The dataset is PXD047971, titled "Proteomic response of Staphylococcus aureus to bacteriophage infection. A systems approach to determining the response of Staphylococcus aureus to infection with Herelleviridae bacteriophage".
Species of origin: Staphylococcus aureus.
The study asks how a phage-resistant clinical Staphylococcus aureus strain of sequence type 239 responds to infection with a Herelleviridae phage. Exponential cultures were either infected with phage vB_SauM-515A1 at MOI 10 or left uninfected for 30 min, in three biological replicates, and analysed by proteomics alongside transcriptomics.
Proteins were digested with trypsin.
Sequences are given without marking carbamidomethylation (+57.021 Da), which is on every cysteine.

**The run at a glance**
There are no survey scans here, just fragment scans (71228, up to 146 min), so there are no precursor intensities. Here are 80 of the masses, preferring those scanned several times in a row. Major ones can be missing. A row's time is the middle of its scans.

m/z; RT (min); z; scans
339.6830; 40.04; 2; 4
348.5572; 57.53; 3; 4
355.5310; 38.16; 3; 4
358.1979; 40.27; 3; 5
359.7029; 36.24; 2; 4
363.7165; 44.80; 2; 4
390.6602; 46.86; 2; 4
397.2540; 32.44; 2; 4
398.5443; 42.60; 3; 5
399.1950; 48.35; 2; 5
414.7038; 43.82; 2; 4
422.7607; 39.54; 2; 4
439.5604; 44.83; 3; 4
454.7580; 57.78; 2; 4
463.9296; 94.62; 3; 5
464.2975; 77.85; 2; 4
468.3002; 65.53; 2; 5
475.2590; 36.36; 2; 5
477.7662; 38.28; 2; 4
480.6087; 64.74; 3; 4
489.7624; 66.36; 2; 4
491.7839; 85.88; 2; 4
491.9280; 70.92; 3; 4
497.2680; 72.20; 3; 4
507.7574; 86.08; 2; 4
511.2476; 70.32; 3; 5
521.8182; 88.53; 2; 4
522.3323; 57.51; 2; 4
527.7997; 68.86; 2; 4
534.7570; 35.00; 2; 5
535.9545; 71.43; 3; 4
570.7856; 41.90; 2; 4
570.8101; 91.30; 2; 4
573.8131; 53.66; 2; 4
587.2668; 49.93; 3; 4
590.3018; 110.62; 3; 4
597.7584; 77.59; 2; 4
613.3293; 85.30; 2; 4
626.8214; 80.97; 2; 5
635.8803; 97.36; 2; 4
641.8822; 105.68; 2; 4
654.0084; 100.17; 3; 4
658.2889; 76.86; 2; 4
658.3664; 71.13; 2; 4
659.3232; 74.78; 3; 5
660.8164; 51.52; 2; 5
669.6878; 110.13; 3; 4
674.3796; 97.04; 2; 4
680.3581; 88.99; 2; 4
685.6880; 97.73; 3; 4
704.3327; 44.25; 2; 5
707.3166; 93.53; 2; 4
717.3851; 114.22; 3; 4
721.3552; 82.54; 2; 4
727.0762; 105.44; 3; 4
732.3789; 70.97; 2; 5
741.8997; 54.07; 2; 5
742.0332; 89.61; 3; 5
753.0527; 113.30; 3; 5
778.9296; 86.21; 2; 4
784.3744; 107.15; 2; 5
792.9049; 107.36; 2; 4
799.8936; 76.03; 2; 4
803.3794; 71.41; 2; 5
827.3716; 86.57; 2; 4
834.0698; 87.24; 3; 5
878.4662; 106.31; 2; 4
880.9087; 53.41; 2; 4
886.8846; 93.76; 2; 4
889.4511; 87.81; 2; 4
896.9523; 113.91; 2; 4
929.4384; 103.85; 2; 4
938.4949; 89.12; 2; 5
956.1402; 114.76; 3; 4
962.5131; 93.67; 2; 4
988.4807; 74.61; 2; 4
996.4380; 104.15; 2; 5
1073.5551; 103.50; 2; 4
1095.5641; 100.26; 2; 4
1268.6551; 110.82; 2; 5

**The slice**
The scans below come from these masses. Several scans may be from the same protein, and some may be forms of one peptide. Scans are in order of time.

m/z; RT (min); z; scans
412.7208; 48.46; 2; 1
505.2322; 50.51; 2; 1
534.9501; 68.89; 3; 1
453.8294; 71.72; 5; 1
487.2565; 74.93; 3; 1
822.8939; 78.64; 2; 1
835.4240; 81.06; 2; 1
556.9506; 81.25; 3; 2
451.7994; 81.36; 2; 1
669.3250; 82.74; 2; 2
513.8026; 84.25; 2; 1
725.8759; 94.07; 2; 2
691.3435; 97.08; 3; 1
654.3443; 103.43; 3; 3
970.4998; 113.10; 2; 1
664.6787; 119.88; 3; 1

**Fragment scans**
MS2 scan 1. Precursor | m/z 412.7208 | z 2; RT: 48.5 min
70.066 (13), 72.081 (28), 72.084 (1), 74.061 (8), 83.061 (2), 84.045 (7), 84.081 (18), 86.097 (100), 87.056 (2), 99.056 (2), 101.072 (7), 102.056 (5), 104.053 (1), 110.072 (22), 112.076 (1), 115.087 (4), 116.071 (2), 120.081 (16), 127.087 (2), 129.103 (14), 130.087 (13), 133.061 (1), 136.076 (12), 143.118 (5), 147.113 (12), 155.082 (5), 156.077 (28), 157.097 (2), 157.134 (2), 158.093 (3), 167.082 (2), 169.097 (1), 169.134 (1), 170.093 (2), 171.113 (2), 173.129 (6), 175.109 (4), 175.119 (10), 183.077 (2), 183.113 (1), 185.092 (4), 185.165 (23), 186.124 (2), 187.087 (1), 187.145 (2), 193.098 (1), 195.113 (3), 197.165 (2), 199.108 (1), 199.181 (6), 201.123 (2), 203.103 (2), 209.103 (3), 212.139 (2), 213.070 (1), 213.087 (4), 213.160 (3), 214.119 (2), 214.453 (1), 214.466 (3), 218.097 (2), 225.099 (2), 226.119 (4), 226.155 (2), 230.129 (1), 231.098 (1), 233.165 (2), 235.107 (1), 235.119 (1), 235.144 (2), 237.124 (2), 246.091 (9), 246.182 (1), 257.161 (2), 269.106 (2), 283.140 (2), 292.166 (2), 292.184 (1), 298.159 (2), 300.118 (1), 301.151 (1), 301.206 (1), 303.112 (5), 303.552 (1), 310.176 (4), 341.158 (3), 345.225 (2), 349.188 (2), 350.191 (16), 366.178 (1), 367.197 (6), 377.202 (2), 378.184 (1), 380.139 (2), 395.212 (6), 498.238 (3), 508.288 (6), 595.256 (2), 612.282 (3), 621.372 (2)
Peak assignments:
ion	m/z
y1	147.11
y2	310.18
y3	367.20
y4	498.24
y5	612.28
b2	213.16
y1-H2O	129.10
y1-NH3	130.09
y2-H2O	292.17
y3-H2O	349.19
y5-NH3	595.26
a2	185.17
internal-NMG	303.11
imm. V	72.08
imm. K-NH3	84.08
imm. L/I	86.10
imm. N	87.06
imm. M	104.05
imm. Y	136.08
Top hit: LVNMGYK
Assignment confidence: 0.95
Runners-up: none close
Protein: Transcription-repair-coupling factor (mfd, Q99WA0)

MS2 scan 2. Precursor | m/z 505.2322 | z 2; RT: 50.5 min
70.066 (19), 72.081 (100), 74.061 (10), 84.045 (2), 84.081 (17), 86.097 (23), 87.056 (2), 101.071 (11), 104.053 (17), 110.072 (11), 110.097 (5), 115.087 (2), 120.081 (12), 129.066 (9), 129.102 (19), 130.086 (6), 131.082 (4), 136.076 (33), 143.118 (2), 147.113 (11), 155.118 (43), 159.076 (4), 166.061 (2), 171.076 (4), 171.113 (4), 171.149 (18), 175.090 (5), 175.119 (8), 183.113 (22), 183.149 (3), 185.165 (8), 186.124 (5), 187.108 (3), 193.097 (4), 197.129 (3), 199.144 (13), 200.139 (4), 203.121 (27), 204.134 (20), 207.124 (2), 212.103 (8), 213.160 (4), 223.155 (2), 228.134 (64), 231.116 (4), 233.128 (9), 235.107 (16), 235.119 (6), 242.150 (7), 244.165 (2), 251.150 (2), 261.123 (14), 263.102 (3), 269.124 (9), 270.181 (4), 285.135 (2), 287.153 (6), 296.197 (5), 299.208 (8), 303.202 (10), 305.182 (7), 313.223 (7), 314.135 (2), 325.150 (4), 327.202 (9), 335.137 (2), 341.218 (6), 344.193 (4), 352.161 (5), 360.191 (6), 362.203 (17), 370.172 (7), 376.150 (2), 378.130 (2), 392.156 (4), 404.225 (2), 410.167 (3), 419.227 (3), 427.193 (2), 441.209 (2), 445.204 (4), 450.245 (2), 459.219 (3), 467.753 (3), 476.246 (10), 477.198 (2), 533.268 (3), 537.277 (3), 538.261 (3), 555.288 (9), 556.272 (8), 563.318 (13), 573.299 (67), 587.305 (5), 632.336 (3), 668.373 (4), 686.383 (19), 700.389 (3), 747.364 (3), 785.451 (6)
Peak assignments:
ion	m/z
y1	175.12
y3	404.23
y4	533.27
y5	632.34
y6	747.36
b2	263.10
b3	378.13
b4	477.20
a2	235.11
imm. V	72.08
imm. T	74.06
imm. E-H2O	84.05
imm. Q	101.07
imm. F	120.08
Top hit: DFDVETQR
Assignment confidence: 0.99
Runners-up: none close
Protein: Transcription-repair-coupling factor (mfd, Q99WA0)

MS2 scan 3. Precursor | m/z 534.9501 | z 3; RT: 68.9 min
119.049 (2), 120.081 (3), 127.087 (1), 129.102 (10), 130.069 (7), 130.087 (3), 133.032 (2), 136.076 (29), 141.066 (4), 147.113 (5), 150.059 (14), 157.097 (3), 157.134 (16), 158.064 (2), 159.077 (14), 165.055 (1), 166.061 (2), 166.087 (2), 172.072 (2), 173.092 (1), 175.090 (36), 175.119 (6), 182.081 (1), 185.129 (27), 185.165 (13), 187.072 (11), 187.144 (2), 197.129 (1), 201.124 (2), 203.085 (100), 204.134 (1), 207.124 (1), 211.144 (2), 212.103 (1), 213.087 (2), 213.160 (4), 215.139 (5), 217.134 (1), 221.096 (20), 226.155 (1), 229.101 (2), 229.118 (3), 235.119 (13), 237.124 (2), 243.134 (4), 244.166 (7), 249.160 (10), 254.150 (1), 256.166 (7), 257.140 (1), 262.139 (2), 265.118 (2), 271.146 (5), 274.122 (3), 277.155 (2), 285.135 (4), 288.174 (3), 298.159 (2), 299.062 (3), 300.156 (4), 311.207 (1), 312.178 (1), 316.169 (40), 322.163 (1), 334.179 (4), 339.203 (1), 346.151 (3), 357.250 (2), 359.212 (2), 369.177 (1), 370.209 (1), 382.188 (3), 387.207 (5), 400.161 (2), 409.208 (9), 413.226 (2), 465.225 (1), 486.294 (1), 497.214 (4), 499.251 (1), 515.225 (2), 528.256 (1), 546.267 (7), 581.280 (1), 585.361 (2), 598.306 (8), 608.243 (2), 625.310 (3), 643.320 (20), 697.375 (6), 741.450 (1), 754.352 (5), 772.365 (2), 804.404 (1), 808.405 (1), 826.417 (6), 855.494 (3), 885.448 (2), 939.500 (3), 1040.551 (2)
Peak assignments:
ion	m/z
y1	175.12
y2	312.18
y3	413.23
y4 2+	271.15
y5	598.31
y6	697.38
y7	826.42
y8	939.50
y9	1040.55
b2	277.16
b3	334.18
y4-H2O 2+	262.14
y5-NH3	581.28
y7-H2O	808.41
b3-H2O	316.17
a2	249.16
imm. Y	136.08
Top hit: YLGVETLEVGQTHR with an M+1 precursor
Assignment confidence: 0.99
Runners-up: none close
Protein: Transcription-repair-coupling factor (mfd, Q99WA0)

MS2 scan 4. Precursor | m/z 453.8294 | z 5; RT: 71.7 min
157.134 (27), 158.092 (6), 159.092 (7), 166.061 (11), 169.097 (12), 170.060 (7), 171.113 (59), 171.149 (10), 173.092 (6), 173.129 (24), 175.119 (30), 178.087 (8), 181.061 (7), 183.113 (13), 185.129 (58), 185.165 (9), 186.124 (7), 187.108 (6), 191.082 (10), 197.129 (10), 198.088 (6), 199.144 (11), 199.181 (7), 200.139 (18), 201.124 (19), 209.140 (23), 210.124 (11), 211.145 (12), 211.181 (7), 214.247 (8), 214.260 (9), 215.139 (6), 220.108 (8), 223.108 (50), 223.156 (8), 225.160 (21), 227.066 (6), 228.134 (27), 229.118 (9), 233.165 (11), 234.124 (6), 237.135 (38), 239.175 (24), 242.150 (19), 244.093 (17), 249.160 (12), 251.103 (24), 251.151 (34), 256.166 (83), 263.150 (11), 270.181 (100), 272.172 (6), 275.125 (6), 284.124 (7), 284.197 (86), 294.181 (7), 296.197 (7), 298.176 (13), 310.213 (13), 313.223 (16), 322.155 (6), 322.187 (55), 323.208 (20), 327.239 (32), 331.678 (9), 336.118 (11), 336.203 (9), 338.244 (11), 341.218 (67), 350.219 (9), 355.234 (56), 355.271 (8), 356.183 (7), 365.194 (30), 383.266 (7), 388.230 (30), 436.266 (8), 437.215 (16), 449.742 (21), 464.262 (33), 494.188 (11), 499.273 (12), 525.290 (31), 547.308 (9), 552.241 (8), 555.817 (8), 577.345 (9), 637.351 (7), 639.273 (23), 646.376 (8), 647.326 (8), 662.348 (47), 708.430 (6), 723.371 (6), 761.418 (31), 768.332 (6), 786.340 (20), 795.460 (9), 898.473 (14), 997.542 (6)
Peak assignments:
ion	m/z
y1	175.12
y4	388.23
y5	525.29
y5 2+	263.15
y6	662.35
y6 2+	331.68
y7	761.42
y8	898.47
y8 2+	449.74
y9	997.54
y9 2+	499.27
y10 2+	555.82
y11 2+	637.35
y13 2+	723.37
b2	251.10
b4	494.19
y1-NH3	158.09
y10-NH3 2+	547.31
a2	223.11
Top hit: SYQDLNVGDYIVHVHHGVGR
Assignment confidence: 0.99
Runners-up: none close
Protein: Transcription-repair-coupling factor (mfd, Q99WA0)

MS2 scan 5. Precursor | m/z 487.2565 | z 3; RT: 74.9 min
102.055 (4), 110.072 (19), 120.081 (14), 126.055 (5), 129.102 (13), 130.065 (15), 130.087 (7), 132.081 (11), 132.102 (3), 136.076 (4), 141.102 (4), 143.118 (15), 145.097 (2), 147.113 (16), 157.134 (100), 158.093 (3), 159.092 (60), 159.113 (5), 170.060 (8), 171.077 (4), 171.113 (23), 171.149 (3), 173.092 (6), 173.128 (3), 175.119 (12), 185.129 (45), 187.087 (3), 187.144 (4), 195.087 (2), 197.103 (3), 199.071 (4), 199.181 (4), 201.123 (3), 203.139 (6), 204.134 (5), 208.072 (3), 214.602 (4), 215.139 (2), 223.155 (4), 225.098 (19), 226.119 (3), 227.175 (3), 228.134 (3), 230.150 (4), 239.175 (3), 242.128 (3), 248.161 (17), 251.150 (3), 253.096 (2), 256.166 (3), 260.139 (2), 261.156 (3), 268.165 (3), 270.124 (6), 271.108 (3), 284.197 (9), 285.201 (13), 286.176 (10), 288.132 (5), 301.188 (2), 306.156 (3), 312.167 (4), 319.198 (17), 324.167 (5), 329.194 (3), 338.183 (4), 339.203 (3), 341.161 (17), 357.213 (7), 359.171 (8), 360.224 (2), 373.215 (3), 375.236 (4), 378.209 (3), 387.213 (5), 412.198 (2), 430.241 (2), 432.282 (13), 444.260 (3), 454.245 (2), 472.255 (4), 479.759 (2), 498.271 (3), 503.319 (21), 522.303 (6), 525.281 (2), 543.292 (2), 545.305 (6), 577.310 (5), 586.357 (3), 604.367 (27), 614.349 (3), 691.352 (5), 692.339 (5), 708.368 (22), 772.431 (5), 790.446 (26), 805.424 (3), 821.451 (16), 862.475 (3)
Peak assignments:
ion	m/z
y1	175.12
y3	375.24
y4	522.30
y6	708.37
y7	821.45
y8 2+	479.76
y1-NH3	158.09
b2-H2O	199.07
a1	102.06
imm. H	110.07
imm. F	120.08
Top hit: ESVVSHIGEFSLR
Assignment confidence: 0.90
Runners-up: none close
Protein: Transcription-repair-coupling factor (mfd, Q99WA0)
Another precursor seems to contribute: GILNFTPGR/2 at m/z 487.77, with b2 171.11, b3 284.20, y3 329.19, y4 430.24, b5 545.31, y5 577.31, y6 691.35

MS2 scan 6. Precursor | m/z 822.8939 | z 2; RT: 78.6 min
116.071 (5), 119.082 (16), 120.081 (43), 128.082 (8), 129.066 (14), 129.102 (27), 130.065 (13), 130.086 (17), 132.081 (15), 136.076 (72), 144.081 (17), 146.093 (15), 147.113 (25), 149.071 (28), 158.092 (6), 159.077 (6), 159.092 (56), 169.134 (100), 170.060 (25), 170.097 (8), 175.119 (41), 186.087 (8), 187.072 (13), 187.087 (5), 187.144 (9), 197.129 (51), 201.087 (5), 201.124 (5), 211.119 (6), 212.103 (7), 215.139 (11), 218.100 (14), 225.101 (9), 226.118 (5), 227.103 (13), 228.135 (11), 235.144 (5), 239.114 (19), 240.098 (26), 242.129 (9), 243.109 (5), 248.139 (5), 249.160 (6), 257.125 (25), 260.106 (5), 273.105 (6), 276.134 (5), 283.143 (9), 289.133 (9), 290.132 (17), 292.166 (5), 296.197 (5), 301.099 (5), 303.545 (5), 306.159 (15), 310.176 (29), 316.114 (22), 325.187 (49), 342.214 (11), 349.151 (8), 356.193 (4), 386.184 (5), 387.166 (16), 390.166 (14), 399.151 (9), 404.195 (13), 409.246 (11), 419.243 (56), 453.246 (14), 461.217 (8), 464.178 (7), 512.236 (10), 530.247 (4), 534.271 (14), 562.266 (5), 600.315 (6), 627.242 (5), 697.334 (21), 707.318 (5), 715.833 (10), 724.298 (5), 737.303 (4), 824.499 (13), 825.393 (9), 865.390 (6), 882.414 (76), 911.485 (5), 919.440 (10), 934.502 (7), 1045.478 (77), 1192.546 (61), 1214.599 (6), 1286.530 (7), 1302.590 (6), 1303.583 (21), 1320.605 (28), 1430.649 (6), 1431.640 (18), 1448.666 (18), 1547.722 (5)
Peak assignments:
ion	m/z
y1	175.12
y2	306.16
y3	419.24
y4	534.27
y5	697.33
y6	825.39
y7	882.41
y8	1045.48
y9	1192.55
y10	1320.61
y11	1448.67
y12	1547.72
b2	197.13
b3	325.19
b4	453.25
b5	600.32
y1-NH3	158.09
y2-NH3	289.13
y6-H2O 2+	404.20
y7-NH3	865.39
y10-H2O	1302.59
y10-NH3	1303.58
y11-H2O	1430.65
y11-NH3	1431.64
y11-H2O 2+	715.83
a2	169.13
internal-GQ	186.09
internal-VQ	228.14
internal-QF-CO	248.14
internal-QQ	257.13
internal-QF	276.13
internal-YGQ	349.15
internal-VQQ	356.19
internal-GQYD	464.18
imm. F	120.08
imm. Y	136.08
Top hit: PVQQFYGQYDIMR
Assignment confidence: 0.99
Runners-up: none close
Protein: Transcription-repair-coupling factor (mfd, Q99WA0)

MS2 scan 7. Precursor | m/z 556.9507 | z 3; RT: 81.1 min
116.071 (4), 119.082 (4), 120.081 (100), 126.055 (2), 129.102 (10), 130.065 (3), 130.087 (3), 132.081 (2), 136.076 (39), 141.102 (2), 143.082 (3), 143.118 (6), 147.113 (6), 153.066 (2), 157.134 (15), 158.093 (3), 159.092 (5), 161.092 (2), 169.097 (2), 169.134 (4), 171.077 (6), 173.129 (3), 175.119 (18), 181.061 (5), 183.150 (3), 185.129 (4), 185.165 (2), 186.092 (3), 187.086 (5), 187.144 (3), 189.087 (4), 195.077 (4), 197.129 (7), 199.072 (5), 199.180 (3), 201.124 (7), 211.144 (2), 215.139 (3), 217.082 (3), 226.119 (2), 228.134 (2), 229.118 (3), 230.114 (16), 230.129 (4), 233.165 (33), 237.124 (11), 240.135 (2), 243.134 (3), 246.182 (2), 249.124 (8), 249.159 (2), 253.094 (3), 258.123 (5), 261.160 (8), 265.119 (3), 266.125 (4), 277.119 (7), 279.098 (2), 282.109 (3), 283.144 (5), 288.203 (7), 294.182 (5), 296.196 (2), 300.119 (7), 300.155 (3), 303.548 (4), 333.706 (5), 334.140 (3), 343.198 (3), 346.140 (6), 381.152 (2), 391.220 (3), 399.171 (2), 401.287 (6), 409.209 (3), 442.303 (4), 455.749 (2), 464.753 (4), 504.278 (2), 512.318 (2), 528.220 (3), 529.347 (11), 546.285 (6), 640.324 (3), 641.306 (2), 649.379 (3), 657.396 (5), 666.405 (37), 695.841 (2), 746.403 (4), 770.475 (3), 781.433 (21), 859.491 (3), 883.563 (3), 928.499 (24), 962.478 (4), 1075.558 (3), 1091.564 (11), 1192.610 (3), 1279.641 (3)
Peak assignments:
ion	m/z
y1	175.12
y2	288.20
y3	401.29
y4	529.35
y5	666.41
y5 2+	333.71
y6	781.43
y6 2+	391.22
y7	928.50
y7 2+	464.75
y8	1091.56
y8 2+	546.29
y9	1192.61
y10	1279.64
y10 2+	640.32
b2	261.16
y1-NH3	158.09
y4-NH3	512.32
y5-NH3	649.38
y7-H2O 2+	455.75
y11-H2O 2+	695.84
a2	233.17
internal-ST-CO	161.09
internal-ST-H2O	171.08
internal-ST	189.09
internal-ES-H2O	199.07
internal-ES	217.08
internal-TY-CO	237.12
internal-FE-CO	249.12
internal-DH	253.09
internal-TY	265.12
internal-HQ	266.13
internal-FE	277.12
internal-DHQ	381.15
internal-FDHQ	528.22
imm. F	120.08
imm. Y	136.08
Top hit: LFESTYFDHQILR
Assignment confidence: 0.99
Runners-up: none close
Protein: Transcription-repair-coupling factor (mfd, Q99WA0)

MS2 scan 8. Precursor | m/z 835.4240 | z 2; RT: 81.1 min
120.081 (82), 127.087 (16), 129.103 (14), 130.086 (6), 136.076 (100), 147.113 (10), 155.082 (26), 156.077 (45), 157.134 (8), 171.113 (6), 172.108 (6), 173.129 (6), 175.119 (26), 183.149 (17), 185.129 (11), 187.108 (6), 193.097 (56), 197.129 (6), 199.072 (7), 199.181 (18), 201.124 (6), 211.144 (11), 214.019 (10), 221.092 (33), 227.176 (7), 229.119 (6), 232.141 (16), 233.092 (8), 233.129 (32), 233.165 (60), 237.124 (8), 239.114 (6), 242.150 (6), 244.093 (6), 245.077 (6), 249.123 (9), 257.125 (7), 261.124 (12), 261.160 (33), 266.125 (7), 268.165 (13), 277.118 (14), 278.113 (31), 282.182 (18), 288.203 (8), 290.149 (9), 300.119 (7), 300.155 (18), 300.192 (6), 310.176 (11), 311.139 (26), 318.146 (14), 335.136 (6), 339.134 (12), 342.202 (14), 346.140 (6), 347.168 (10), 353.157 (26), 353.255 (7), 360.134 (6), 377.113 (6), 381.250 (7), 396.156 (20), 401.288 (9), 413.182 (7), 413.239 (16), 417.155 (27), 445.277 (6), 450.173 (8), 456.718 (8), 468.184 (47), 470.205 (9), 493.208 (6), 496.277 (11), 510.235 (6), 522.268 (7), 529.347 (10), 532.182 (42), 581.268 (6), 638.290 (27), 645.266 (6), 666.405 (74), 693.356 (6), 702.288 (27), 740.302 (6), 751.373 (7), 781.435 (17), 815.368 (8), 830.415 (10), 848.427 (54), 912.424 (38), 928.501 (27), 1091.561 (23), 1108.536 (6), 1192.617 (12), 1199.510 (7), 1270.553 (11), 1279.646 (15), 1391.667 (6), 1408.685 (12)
Peak assignments:
ion	m/z
y1	175.12
y2	288.20
y3	401.29
y4	529.35
y5	666.41
y6	781.44
y7	928.50
y8	1091.56
y9	1192.62
y10	1279.65
y11	1408.69
b2	261.16
y11-NH3	1391.67
a2	233.17
imm. F	120.08
imm. Y	136.08
Top hit: LFESTYFDHQILR with an M+1 precursor
Assignment confidence: 0.99
Runners-up: none close
Protein: Transcription-repair-coupling factor (mfd, Q99WA0)

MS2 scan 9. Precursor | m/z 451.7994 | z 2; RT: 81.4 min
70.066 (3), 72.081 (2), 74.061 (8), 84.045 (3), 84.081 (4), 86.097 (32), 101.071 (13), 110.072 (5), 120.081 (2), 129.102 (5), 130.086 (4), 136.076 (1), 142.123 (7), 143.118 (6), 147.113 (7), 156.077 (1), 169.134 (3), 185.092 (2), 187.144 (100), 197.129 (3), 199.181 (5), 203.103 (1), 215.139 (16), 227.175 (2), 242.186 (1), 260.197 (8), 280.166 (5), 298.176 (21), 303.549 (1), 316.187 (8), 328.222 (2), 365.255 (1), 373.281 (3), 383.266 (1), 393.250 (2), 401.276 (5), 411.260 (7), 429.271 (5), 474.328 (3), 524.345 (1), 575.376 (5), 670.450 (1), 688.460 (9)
Peak assignments:
ion	m/z
y1	147.11
y2	260.20
y3	373.28
y4	474.33
y5	575.38
y6	688.46
y7 2+	401.28
b2	215.14
b3	328.22
b4	429.27
y1-H2O	129.10
y1-NH3	130.09
y2-H2O	242.19
y6-H2O	670.45
b2-H2O	197.13
b4-H2O	411.26
a1	74.06
a2	187.14
internal-TT-H2O	185.09
internal-IL-CO	199.18
internal-TT	203.10
internal-IL	227.18
internal-LTT-H2O	298.18
internal-LTT	316.19
imm. K-NH3	84.08
imm. L/I	86.10
Top hit: TILTTLIK
Assignment confidence: 0.50
Runners-up: TILTTLLK, 0.50
The I/L forms fit the peaks equally well.
Protein: Transcription-repair-coupling factor (mfd, Q99WA0)

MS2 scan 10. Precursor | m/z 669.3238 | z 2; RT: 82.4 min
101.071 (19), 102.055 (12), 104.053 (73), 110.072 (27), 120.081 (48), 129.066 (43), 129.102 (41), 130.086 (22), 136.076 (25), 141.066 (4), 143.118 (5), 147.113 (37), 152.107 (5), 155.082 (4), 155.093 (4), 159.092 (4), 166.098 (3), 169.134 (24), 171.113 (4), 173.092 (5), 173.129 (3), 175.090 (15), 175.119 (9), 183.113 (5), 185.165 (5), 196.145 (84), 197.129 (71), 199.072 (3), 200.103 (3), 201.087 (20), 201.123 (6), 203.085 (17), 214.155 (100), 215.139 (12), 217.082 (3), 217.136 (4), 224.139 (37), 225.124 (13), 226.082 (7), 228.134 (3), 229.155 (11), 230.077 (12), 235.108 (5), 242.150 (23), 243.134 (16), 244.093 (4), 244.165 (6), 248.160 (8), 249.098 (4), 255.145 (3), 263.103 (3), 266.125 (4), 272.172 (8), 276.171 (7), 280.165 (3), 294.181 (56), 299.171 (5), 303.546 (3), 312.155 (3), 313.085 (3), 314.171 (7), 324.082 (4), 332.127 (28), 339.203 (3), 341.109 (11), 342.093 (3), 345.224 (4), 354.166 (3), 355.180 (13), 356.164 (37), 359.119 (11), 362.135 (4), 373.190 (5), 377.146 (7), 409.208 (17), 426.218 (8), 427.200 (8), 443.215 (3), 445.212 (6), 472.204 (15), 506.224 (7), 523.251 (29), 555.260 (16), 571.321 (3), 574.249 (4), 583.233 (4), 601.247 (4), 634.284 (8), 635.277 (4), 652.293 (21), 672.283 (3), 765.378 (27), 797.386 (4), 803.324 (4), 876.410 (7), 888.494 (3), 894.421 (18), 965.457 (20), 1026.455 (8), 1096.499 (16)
Peak assignments:
ion	m/z
y1	147.11
y2	294.18
y3	409.21
y4	523.25
y5	652.29
y6	765.38
y7	894.42
y8	965.46
y9	1096.50
b2	242.15
b3	373.19
y1-H2O	129.10
y1-NH3	130.09
y2-H2O	276.17
y4-NH3	506.22
y5-H2O	634.28
y7-H2O	876.41
b2-H2O	224.14
b2-NH3	225.12
b3-H2O	355.18
b3-NH3	356.16
b4-H2O	426.22
b4-NH3	427.20
b5-H2O	555.26
b7-H2O	797.39
b9-H2O	1026.46
a1	101.07
a2	214.16
internal-AE-CO	173.09
internal-MA-CO	175.09
internal-AE	201.09
internal-MA	203.09
internal-EL-CO	215.14
internal-EN-H2O	226.08
internal-ND	230.08
internal-DF-CO	235.11
internal-EL	243.13
internal-EN	244.09
internal-DF	263.10
internal-AEL	314.17
internal-MAE	332.13
internal-END-H2O	341.11
internal-END	359.12
internal-NDF	377.15
internal-AELE	443.22
internal-IMAE	445.21
internal-LEND	472.20
imm. E	102.06
imm. M	104.05
imm. F	120.08
Top hit: QIMAELENDFK
Assignment confidence: 0.99
Runners-up: none close
Protein: Protein of uncharacterized function (DUF402) (NCTC5664_03099, A0A380E2A3)

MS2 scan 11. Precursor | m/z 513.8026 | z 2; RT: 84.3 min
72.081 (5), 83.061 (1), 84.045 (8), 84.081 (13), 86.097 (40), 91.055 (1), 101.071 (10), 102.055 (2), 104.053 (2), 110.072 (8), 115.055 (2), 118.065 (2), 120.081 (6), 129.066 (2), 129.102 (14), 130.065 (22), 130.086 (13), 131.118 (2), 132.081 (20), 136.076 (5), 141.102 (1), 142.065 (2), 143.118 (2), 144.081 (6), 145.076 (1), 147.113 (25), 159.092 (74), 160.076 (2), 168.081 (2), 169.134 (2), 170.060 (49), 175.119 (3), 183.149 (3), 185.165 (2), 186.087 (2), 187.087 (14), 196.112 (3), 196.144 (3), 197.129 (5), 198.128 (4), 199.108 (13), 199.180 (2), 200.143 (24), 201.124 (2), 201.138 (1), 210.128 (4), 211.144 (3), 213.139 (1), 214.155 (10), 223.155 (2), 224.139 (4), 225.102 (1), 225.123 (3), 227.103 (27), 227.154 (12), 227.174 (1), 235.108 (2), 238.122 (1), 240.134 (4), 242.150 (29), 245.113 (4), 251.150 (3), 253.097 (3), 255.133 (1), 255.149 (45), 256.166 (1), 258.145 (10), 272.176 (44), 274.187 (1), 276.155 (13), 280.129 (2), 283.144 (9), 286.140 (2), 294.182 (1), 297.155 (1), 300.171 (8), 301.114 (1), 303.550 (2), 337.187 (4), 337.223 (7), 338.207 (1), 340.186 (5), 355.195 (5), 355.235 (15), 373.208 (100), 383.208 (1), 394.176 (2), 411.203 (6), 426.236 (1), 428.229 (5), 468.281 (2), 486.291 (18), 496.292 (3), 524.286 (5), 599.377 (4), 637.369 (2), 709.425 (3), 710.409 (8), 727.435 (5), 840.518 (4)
Peak assignments:
ion	m/z
y1	147.11
y2	276.16
y3	373.21
y4	486.29
y5	599.38
y6	727.44
y7	840.52
b2	300.17
b3	428.23
y1-H2O	129.10
y1-NH3	130.09
y2-H2O	258.15
y3-H2O	355.20
y4-H2O	468.28
y6-H2O	709.43
y6-NH3	710.41
b3-NH3	411.20
b4-NH3	524.29
b5-NH3	637.37
a2	272.18
internal-LP-CO	183.15
internal-PE-CO	199.11
internal-IL-CO	199.18
internal-LP	211.14
internal-LQ-CO	214.16
internal-PE	227.10
internal-IL	227.17
internal-LQ	242.15
internal-LPE	340.19
internal-LQI	355.24
imm. E-H2O	84.05
imm. K-NH3	84.08
imm. L/I	86.10
imm. Q	101.07
imm. E	102.06
imm. W	159.09
Top hit: WLQILPEK
Assignment confidence: 0.99
Runners-up: none close
Protein: Protein of uncharacterized function (DUF402) (NCTC5664_03099, A0A380E2A3)

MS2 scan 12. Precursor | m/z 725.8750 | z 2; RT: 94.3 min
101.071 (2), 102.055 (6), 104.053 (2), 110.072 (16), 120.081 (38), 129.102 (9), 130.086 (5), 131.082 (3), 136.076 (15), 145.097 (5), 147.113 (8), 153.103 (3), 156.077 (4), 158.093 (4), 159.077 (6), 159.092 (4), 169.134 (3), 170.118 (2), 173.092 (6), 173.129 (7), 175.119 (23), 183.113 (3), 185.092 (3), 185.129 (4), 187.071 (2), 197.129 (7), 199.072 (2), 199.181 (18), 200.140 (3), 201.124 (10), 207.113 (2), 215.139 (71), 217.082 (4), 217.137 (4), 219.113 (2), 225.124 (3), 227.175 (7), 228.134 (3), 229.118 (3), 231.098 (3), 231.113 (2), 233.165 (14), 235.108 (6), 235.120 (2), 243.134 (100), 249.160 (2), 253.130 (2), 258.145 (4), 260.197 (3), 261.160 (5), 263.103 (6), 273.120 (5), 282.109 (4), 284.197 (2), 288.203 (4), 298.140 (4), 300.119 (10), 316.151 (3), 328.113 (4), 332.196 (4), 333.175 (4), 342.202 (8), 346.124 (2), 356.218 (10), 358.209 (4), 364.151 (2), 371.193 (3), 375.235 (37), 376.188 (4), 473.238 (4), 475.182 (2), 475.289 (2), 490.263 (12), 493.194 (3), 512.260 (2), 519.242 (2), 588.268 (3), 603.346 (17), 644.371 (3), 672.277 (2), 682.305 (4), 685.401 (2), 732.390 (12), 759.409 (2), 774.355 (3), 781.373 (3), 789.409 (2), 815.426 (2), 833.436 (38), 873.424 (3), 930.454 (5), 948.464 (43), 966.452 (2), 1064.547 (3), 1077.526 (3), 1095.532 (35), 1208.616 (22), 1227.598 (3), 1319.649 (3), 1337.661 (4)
Peak assignments:
ion	m/z
y1	175.12
y2	288.20
y3	375.24
y4	490.26
y5	603.35
y6	732.39
y7	833.44
y8	948.46
y9	1095.53
y10	1208.62
y11	1337.66
b2	243.13
b3	356.22
y1-NH3	158.09
y3-NH3	358.21
y4-NH3	473.24
y7-H2O	815.43
y8-H2O	930.45
y9-H2O	1077.53
y11-H2O	1319.65
b2-H2O	225.12
a2	215.14
internal-SI-CO	173.13
internal-SI-H2O	183.11
internal-DT-H2O	199.07
internal-SI	201.12
internal-DT	217.08
internal-ID	229.12
internal-TE	231.10
internal-LF-CO	233.17
internal-FD-CO	235.11
internal-LF	261.16
internal-FD	263.10
internal-IDS-H2O	298.14
internal-IDS	316.15
internal-DTE-H2O	328.11
internal-DTE	346.12
internal-FDT	364.15
internal-LFD	376.19
internal-FDTE	493.19
imm. E	102.06
imm. F	120.08
Top hit: IELFDTEIDSIR
Assignment confidence: 0.99
Runners-up: none close
Protein: Transcription-repair-coupling factor (mfd, Q99WA0)

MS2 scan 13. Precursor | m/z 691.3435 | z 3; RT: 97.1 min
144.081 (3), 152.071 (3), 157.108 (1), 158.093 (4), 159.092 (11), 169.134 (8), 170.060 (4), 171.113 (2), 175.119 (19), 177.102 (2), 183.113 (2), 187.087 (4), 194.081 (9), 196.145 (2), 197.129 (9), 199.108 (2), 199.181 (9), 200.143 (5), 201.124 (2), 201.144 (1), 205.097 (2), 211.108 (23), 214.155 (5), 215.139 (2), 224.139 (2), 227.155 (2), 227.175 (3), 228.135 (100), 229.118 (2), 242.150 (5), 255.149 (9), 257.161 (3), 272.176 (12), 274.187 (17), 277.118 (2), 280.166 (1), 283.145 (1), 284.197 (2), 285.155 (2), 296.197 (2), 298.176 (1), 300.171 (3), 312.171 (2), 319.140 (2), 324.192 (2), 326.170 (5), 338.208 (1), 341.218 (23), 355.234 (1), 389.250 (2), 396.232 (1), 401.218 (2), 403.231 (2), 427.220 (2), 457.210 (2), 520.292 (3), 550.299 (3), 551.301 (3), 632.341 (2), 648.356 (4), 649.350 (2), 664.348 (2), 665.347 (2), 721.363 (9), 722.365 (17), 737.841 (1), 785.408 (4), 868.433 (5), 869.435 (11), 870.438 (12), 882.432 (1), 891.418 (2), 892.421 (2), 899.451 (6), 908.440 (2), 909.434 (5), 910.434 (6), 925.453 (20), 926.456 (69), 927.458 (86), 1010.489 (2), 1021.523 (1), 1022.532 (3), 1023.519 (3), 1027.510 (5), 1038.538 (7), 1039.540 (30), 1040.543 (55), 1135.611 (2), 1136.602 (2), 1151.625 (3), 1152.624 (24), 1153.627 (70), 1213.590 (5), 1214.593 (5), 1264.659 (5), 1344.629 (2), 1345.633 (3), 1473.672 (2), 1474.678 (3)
Peak assignments:
ion	m/z
y1	175.12
y3	389.25
y4	520.29
y5	648.36
y6	785.41
y7	899.45
y8	1027.51
y9	1213.59
y10	1344.63
y11	1473.67
b2	300.17
b3	401.22
y1-H2O	157.11
y1-NH3	158.09
y7-NH3	882.43
y8-NH3	1010.49
a2	272.18
imm. W	159.09
y9 isotope	1214.59
y10 isotope	1345.63
y11 isotope	1474.68
Top hit: WLTPVEMWQNHQMTLR with an M+2 precursor
Assignment confidence: 0.90
Runners-up: none close
Protein: Transcription-repair-coupling factor (mfd, Q99WA0)

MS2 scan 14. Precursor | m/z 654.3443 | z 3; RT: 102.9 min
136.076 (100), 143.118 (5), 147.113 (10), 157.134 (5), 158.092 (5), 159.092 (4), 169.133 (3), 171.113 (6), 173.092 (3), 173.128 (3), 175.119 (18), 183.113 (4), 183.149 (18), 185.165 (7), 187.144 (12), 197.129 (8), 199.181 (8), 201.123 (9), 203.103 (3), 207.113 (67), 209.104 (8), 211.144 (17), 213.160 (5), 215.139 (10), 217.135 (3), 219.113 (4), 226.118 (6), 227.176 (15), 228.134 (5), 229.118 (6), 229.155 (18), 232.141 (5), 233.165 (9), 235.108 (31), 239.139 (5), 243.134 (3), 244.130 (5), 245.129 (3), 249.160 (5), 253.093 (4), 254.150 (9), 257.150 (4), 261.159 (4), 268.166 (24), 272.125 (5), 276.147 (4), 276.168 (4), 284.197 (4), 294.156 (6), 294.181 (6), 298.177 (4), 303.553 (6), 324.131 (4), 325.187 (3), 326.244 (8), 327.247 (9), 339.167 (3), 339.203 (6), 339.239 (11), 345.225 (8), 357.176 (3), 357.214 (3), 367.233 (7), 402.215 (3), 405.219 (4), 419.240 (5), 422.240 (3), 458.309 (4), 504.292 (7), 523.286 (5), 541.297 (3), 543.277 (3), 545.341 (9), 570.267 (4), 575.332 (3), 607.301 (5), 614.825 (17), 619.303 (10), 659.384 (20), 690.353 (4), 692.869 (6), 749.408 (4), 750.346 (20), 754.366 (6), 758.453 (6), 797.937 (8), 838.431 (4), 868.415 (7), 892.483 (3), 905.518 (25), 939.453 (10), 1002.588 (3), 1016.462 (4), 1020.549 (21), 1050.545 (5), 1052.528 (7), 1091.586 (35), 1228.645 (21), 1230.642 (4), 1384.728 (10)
Peak assignments: no assignments
Top hit: unassigned

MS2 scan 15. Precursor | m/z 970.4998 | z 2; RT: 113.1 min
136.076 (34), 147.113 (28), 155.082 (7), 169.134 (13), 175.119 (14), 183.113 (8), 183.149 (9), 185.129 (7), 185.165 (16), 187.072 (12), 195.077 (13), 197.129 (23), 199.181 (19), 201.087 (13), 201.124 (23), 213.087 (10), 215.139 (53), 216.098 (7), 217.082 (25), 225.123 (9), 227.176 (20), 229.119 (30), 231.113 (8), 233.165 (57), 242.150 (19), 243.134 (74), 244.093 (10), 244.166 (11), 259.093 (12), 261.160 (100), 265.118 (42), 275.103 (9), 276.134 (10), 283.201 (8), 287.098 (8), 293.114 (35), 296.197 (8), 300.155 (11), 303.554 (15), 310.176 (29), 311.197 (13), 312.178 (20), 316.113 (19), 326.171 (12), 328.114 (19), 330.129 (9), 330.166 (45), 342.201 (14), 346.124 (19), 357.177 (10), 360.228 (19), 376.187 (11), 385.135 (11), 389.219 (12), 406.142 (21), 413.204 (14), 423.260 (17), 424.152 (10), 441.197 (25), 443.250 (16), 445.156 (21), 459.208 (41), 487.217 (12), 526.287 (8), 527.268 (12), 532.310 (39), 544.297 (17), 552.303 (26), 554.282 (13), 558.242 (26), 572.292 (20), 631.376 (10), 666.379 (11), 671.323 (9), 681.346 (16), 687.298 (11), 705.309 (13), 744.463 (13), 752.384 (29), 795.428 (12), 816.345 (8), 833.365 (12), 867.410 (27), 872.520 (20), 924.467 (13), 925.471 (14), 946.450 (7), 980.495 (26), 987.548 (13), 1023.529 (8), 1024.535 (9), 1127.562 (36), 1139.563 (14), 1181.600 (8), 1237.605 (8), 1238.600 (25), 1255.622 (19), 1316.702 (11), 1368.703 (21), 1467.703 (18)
Peak assignments:
ion	m/z
y1	147.11
y2	310.18
y3	423.26
y4	552.30
y5	681.35
y6	752.38
y7	867.41
y8	980.50
y9	1127.56
y10	1255.62
y11	1368.70
b2	243.13
b4	459.21
b5	572.29
y10-H2O	1237.61
y10-NH3	1238.60
b2-H2O	225.12
b3-H2O	326.17
b4-H2O	441.20
b5-H2O	554.28
b7-H2O	795.43
a2	215.14
a5	544.30
internal-IDA	300.16
internal-DAE	316.11
internal-ETD-H2O	328.11
internal-AEE	330.13
internal-TDL	330.17
internal-DLL	342.20
internal-ETD	346.12
internal-FID	376.19
internal-LQF	389.22
internal-TDLL	443.25
internal-DAEE	445.16
imm. Y	136.08
Top hit: LETDLLQFIDAEELYK
Assignment confidence: 0.99
Runners-up: none close
Protein: Transcription-repair-coupling factor (mfd, Q99WA0)

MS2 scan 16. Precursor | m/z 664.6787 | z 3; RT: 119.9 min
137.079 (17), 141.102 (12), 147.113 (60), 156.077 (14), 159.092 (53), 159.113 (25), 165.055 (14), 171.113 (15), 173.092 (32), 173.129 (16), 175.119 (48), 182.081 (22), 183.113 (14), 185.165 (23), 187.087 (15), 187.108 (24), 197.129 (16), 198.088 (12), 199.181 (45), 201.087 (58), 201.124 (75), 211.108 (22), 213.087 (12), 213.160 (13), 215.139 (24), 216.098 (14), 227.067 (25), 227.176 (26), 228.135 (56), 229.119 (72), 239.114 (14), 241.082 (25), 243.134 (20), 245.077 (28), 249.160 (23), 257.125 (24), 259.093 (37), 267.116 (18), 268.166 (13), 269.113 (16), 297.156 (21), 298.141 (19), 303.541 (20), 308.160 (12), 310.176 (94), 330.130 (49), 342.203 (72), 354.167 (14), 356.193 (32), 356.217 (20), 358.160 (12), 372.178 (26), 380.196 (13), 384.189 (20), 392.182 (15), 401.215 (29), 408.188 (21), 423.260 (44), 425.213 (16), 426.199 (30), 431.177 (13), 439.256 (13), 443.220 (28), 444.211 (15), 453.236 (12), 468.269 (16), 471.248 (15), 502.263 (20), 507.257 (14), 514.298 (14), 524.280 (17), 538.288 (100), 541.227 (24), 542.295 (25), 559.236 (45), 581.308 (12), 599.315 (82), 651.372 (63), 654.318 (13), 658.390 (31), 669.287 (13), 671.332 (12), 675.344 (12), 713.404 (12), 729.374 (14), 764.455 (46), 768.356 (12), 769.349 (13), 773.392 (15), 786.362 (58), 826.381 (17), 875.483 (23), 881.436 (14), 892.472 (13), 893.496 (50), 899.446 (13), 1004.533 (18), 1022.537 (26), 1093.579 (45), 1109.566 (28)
Peak assignments:
ion	m/z
y1	147.11
y2	310.18
y3	423.26
y4	538.29
y5	651.37
y6	764.46
y7	893.50
y8	1022.54
y9	1093.58
b2	228.14
b3	356.19
b5	542.30
b6	671.33
b7	786.36
b8	899.45
y7-H2O	875.48
y8-H2O	1004.53
b2-NH3	211.11
b4-H2O	425.21
b4-NH3	426.20
b5-H2O	524.28
b7-H2O	768.36
b8-H2O	881.44
a5	514.30
internal-AEE	330.13
internal-LID	342.20
internal-EEL-H2O	354.17
internal-EDI	358.16
internal-EEL	372.18
internal-DLY	392.18
internal-SVED	431.18
internal-QSVE	444.21
internal-ELID	471.25
Top hit: VQQSVEDIAEELIDLYK
Assignment confidence: 0.99
Runners-up: none close
Protein: Transcription-repair-coupling factor (mfd, Q99WA0)
Another precursor seems to contribute: ILELMEAVDTYIPTPER/3 at m/z 664.01, with y1 175.12, b2 227.18, b3 356.22, y3 401.22, y4 502.26, y5 599.32

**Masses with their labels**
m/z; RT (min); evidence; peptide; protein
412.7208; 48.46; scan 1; LVNMGYK; mfd
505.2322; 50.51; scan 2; DFDVETQR; mfd
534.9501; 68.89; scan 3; YLGVETLEVGQTHR with an M+1 precursor; mfd
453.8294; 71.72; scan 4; SYQDLNVGDYIVHVHHGVGR; mfd
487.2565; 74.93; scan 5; ESVVSHIGEFSLR; mfd
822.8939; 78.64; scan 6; PVQQFYGQYDIMR; mfd
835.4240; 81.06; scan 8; LFESTYFDHQILR with an M+1 precursor; mfd
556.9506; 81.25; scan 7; LFESTYFDHQILR; mfd
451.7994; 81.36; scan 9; TILTTLIK (I or L uncertain); mfd
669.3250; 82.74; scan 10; QIMAELENDFK; Protein of uncharacterized function (DUF402) (A0A380E2A3)
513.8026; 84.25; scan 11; WLQILPEK; Protein of uncharacterized function (DUF402) (A0A380E2A3)
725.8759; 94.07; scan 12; IELFDTEIDSIR; mfd
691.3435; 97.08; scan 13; WLTPVEMWQNHQMTLR with an M+2 precursor; mfd
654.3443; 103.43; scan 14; unlabelled; -
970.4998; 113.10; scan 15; LETDLLQFIDAEELYK; mfd
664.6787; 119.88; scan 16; VQQSVEDIAEELIDLYK; mfd

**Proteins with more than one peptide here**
- Scans 1, 2, 3, 4, 5, 6, 7, 8, 9, 12, 13, 15 and 16: 12 peptides of Transcription-repair-coupling factor (mfd, Q99WA0). These scans cover residues 2-9, 64-79, 126-141, 155-161, 163-175, 191-210, 268-280, 380-392, 491-524 and 575-591 of its 1168 residues.
- Scans 10 and 11: 2 peptides of Protein of uncharacterized function (DUF402) (NCTC5664_03099, A0A380E2A3). These scans cover residues 63-70 and 151-161 of its 215 residues.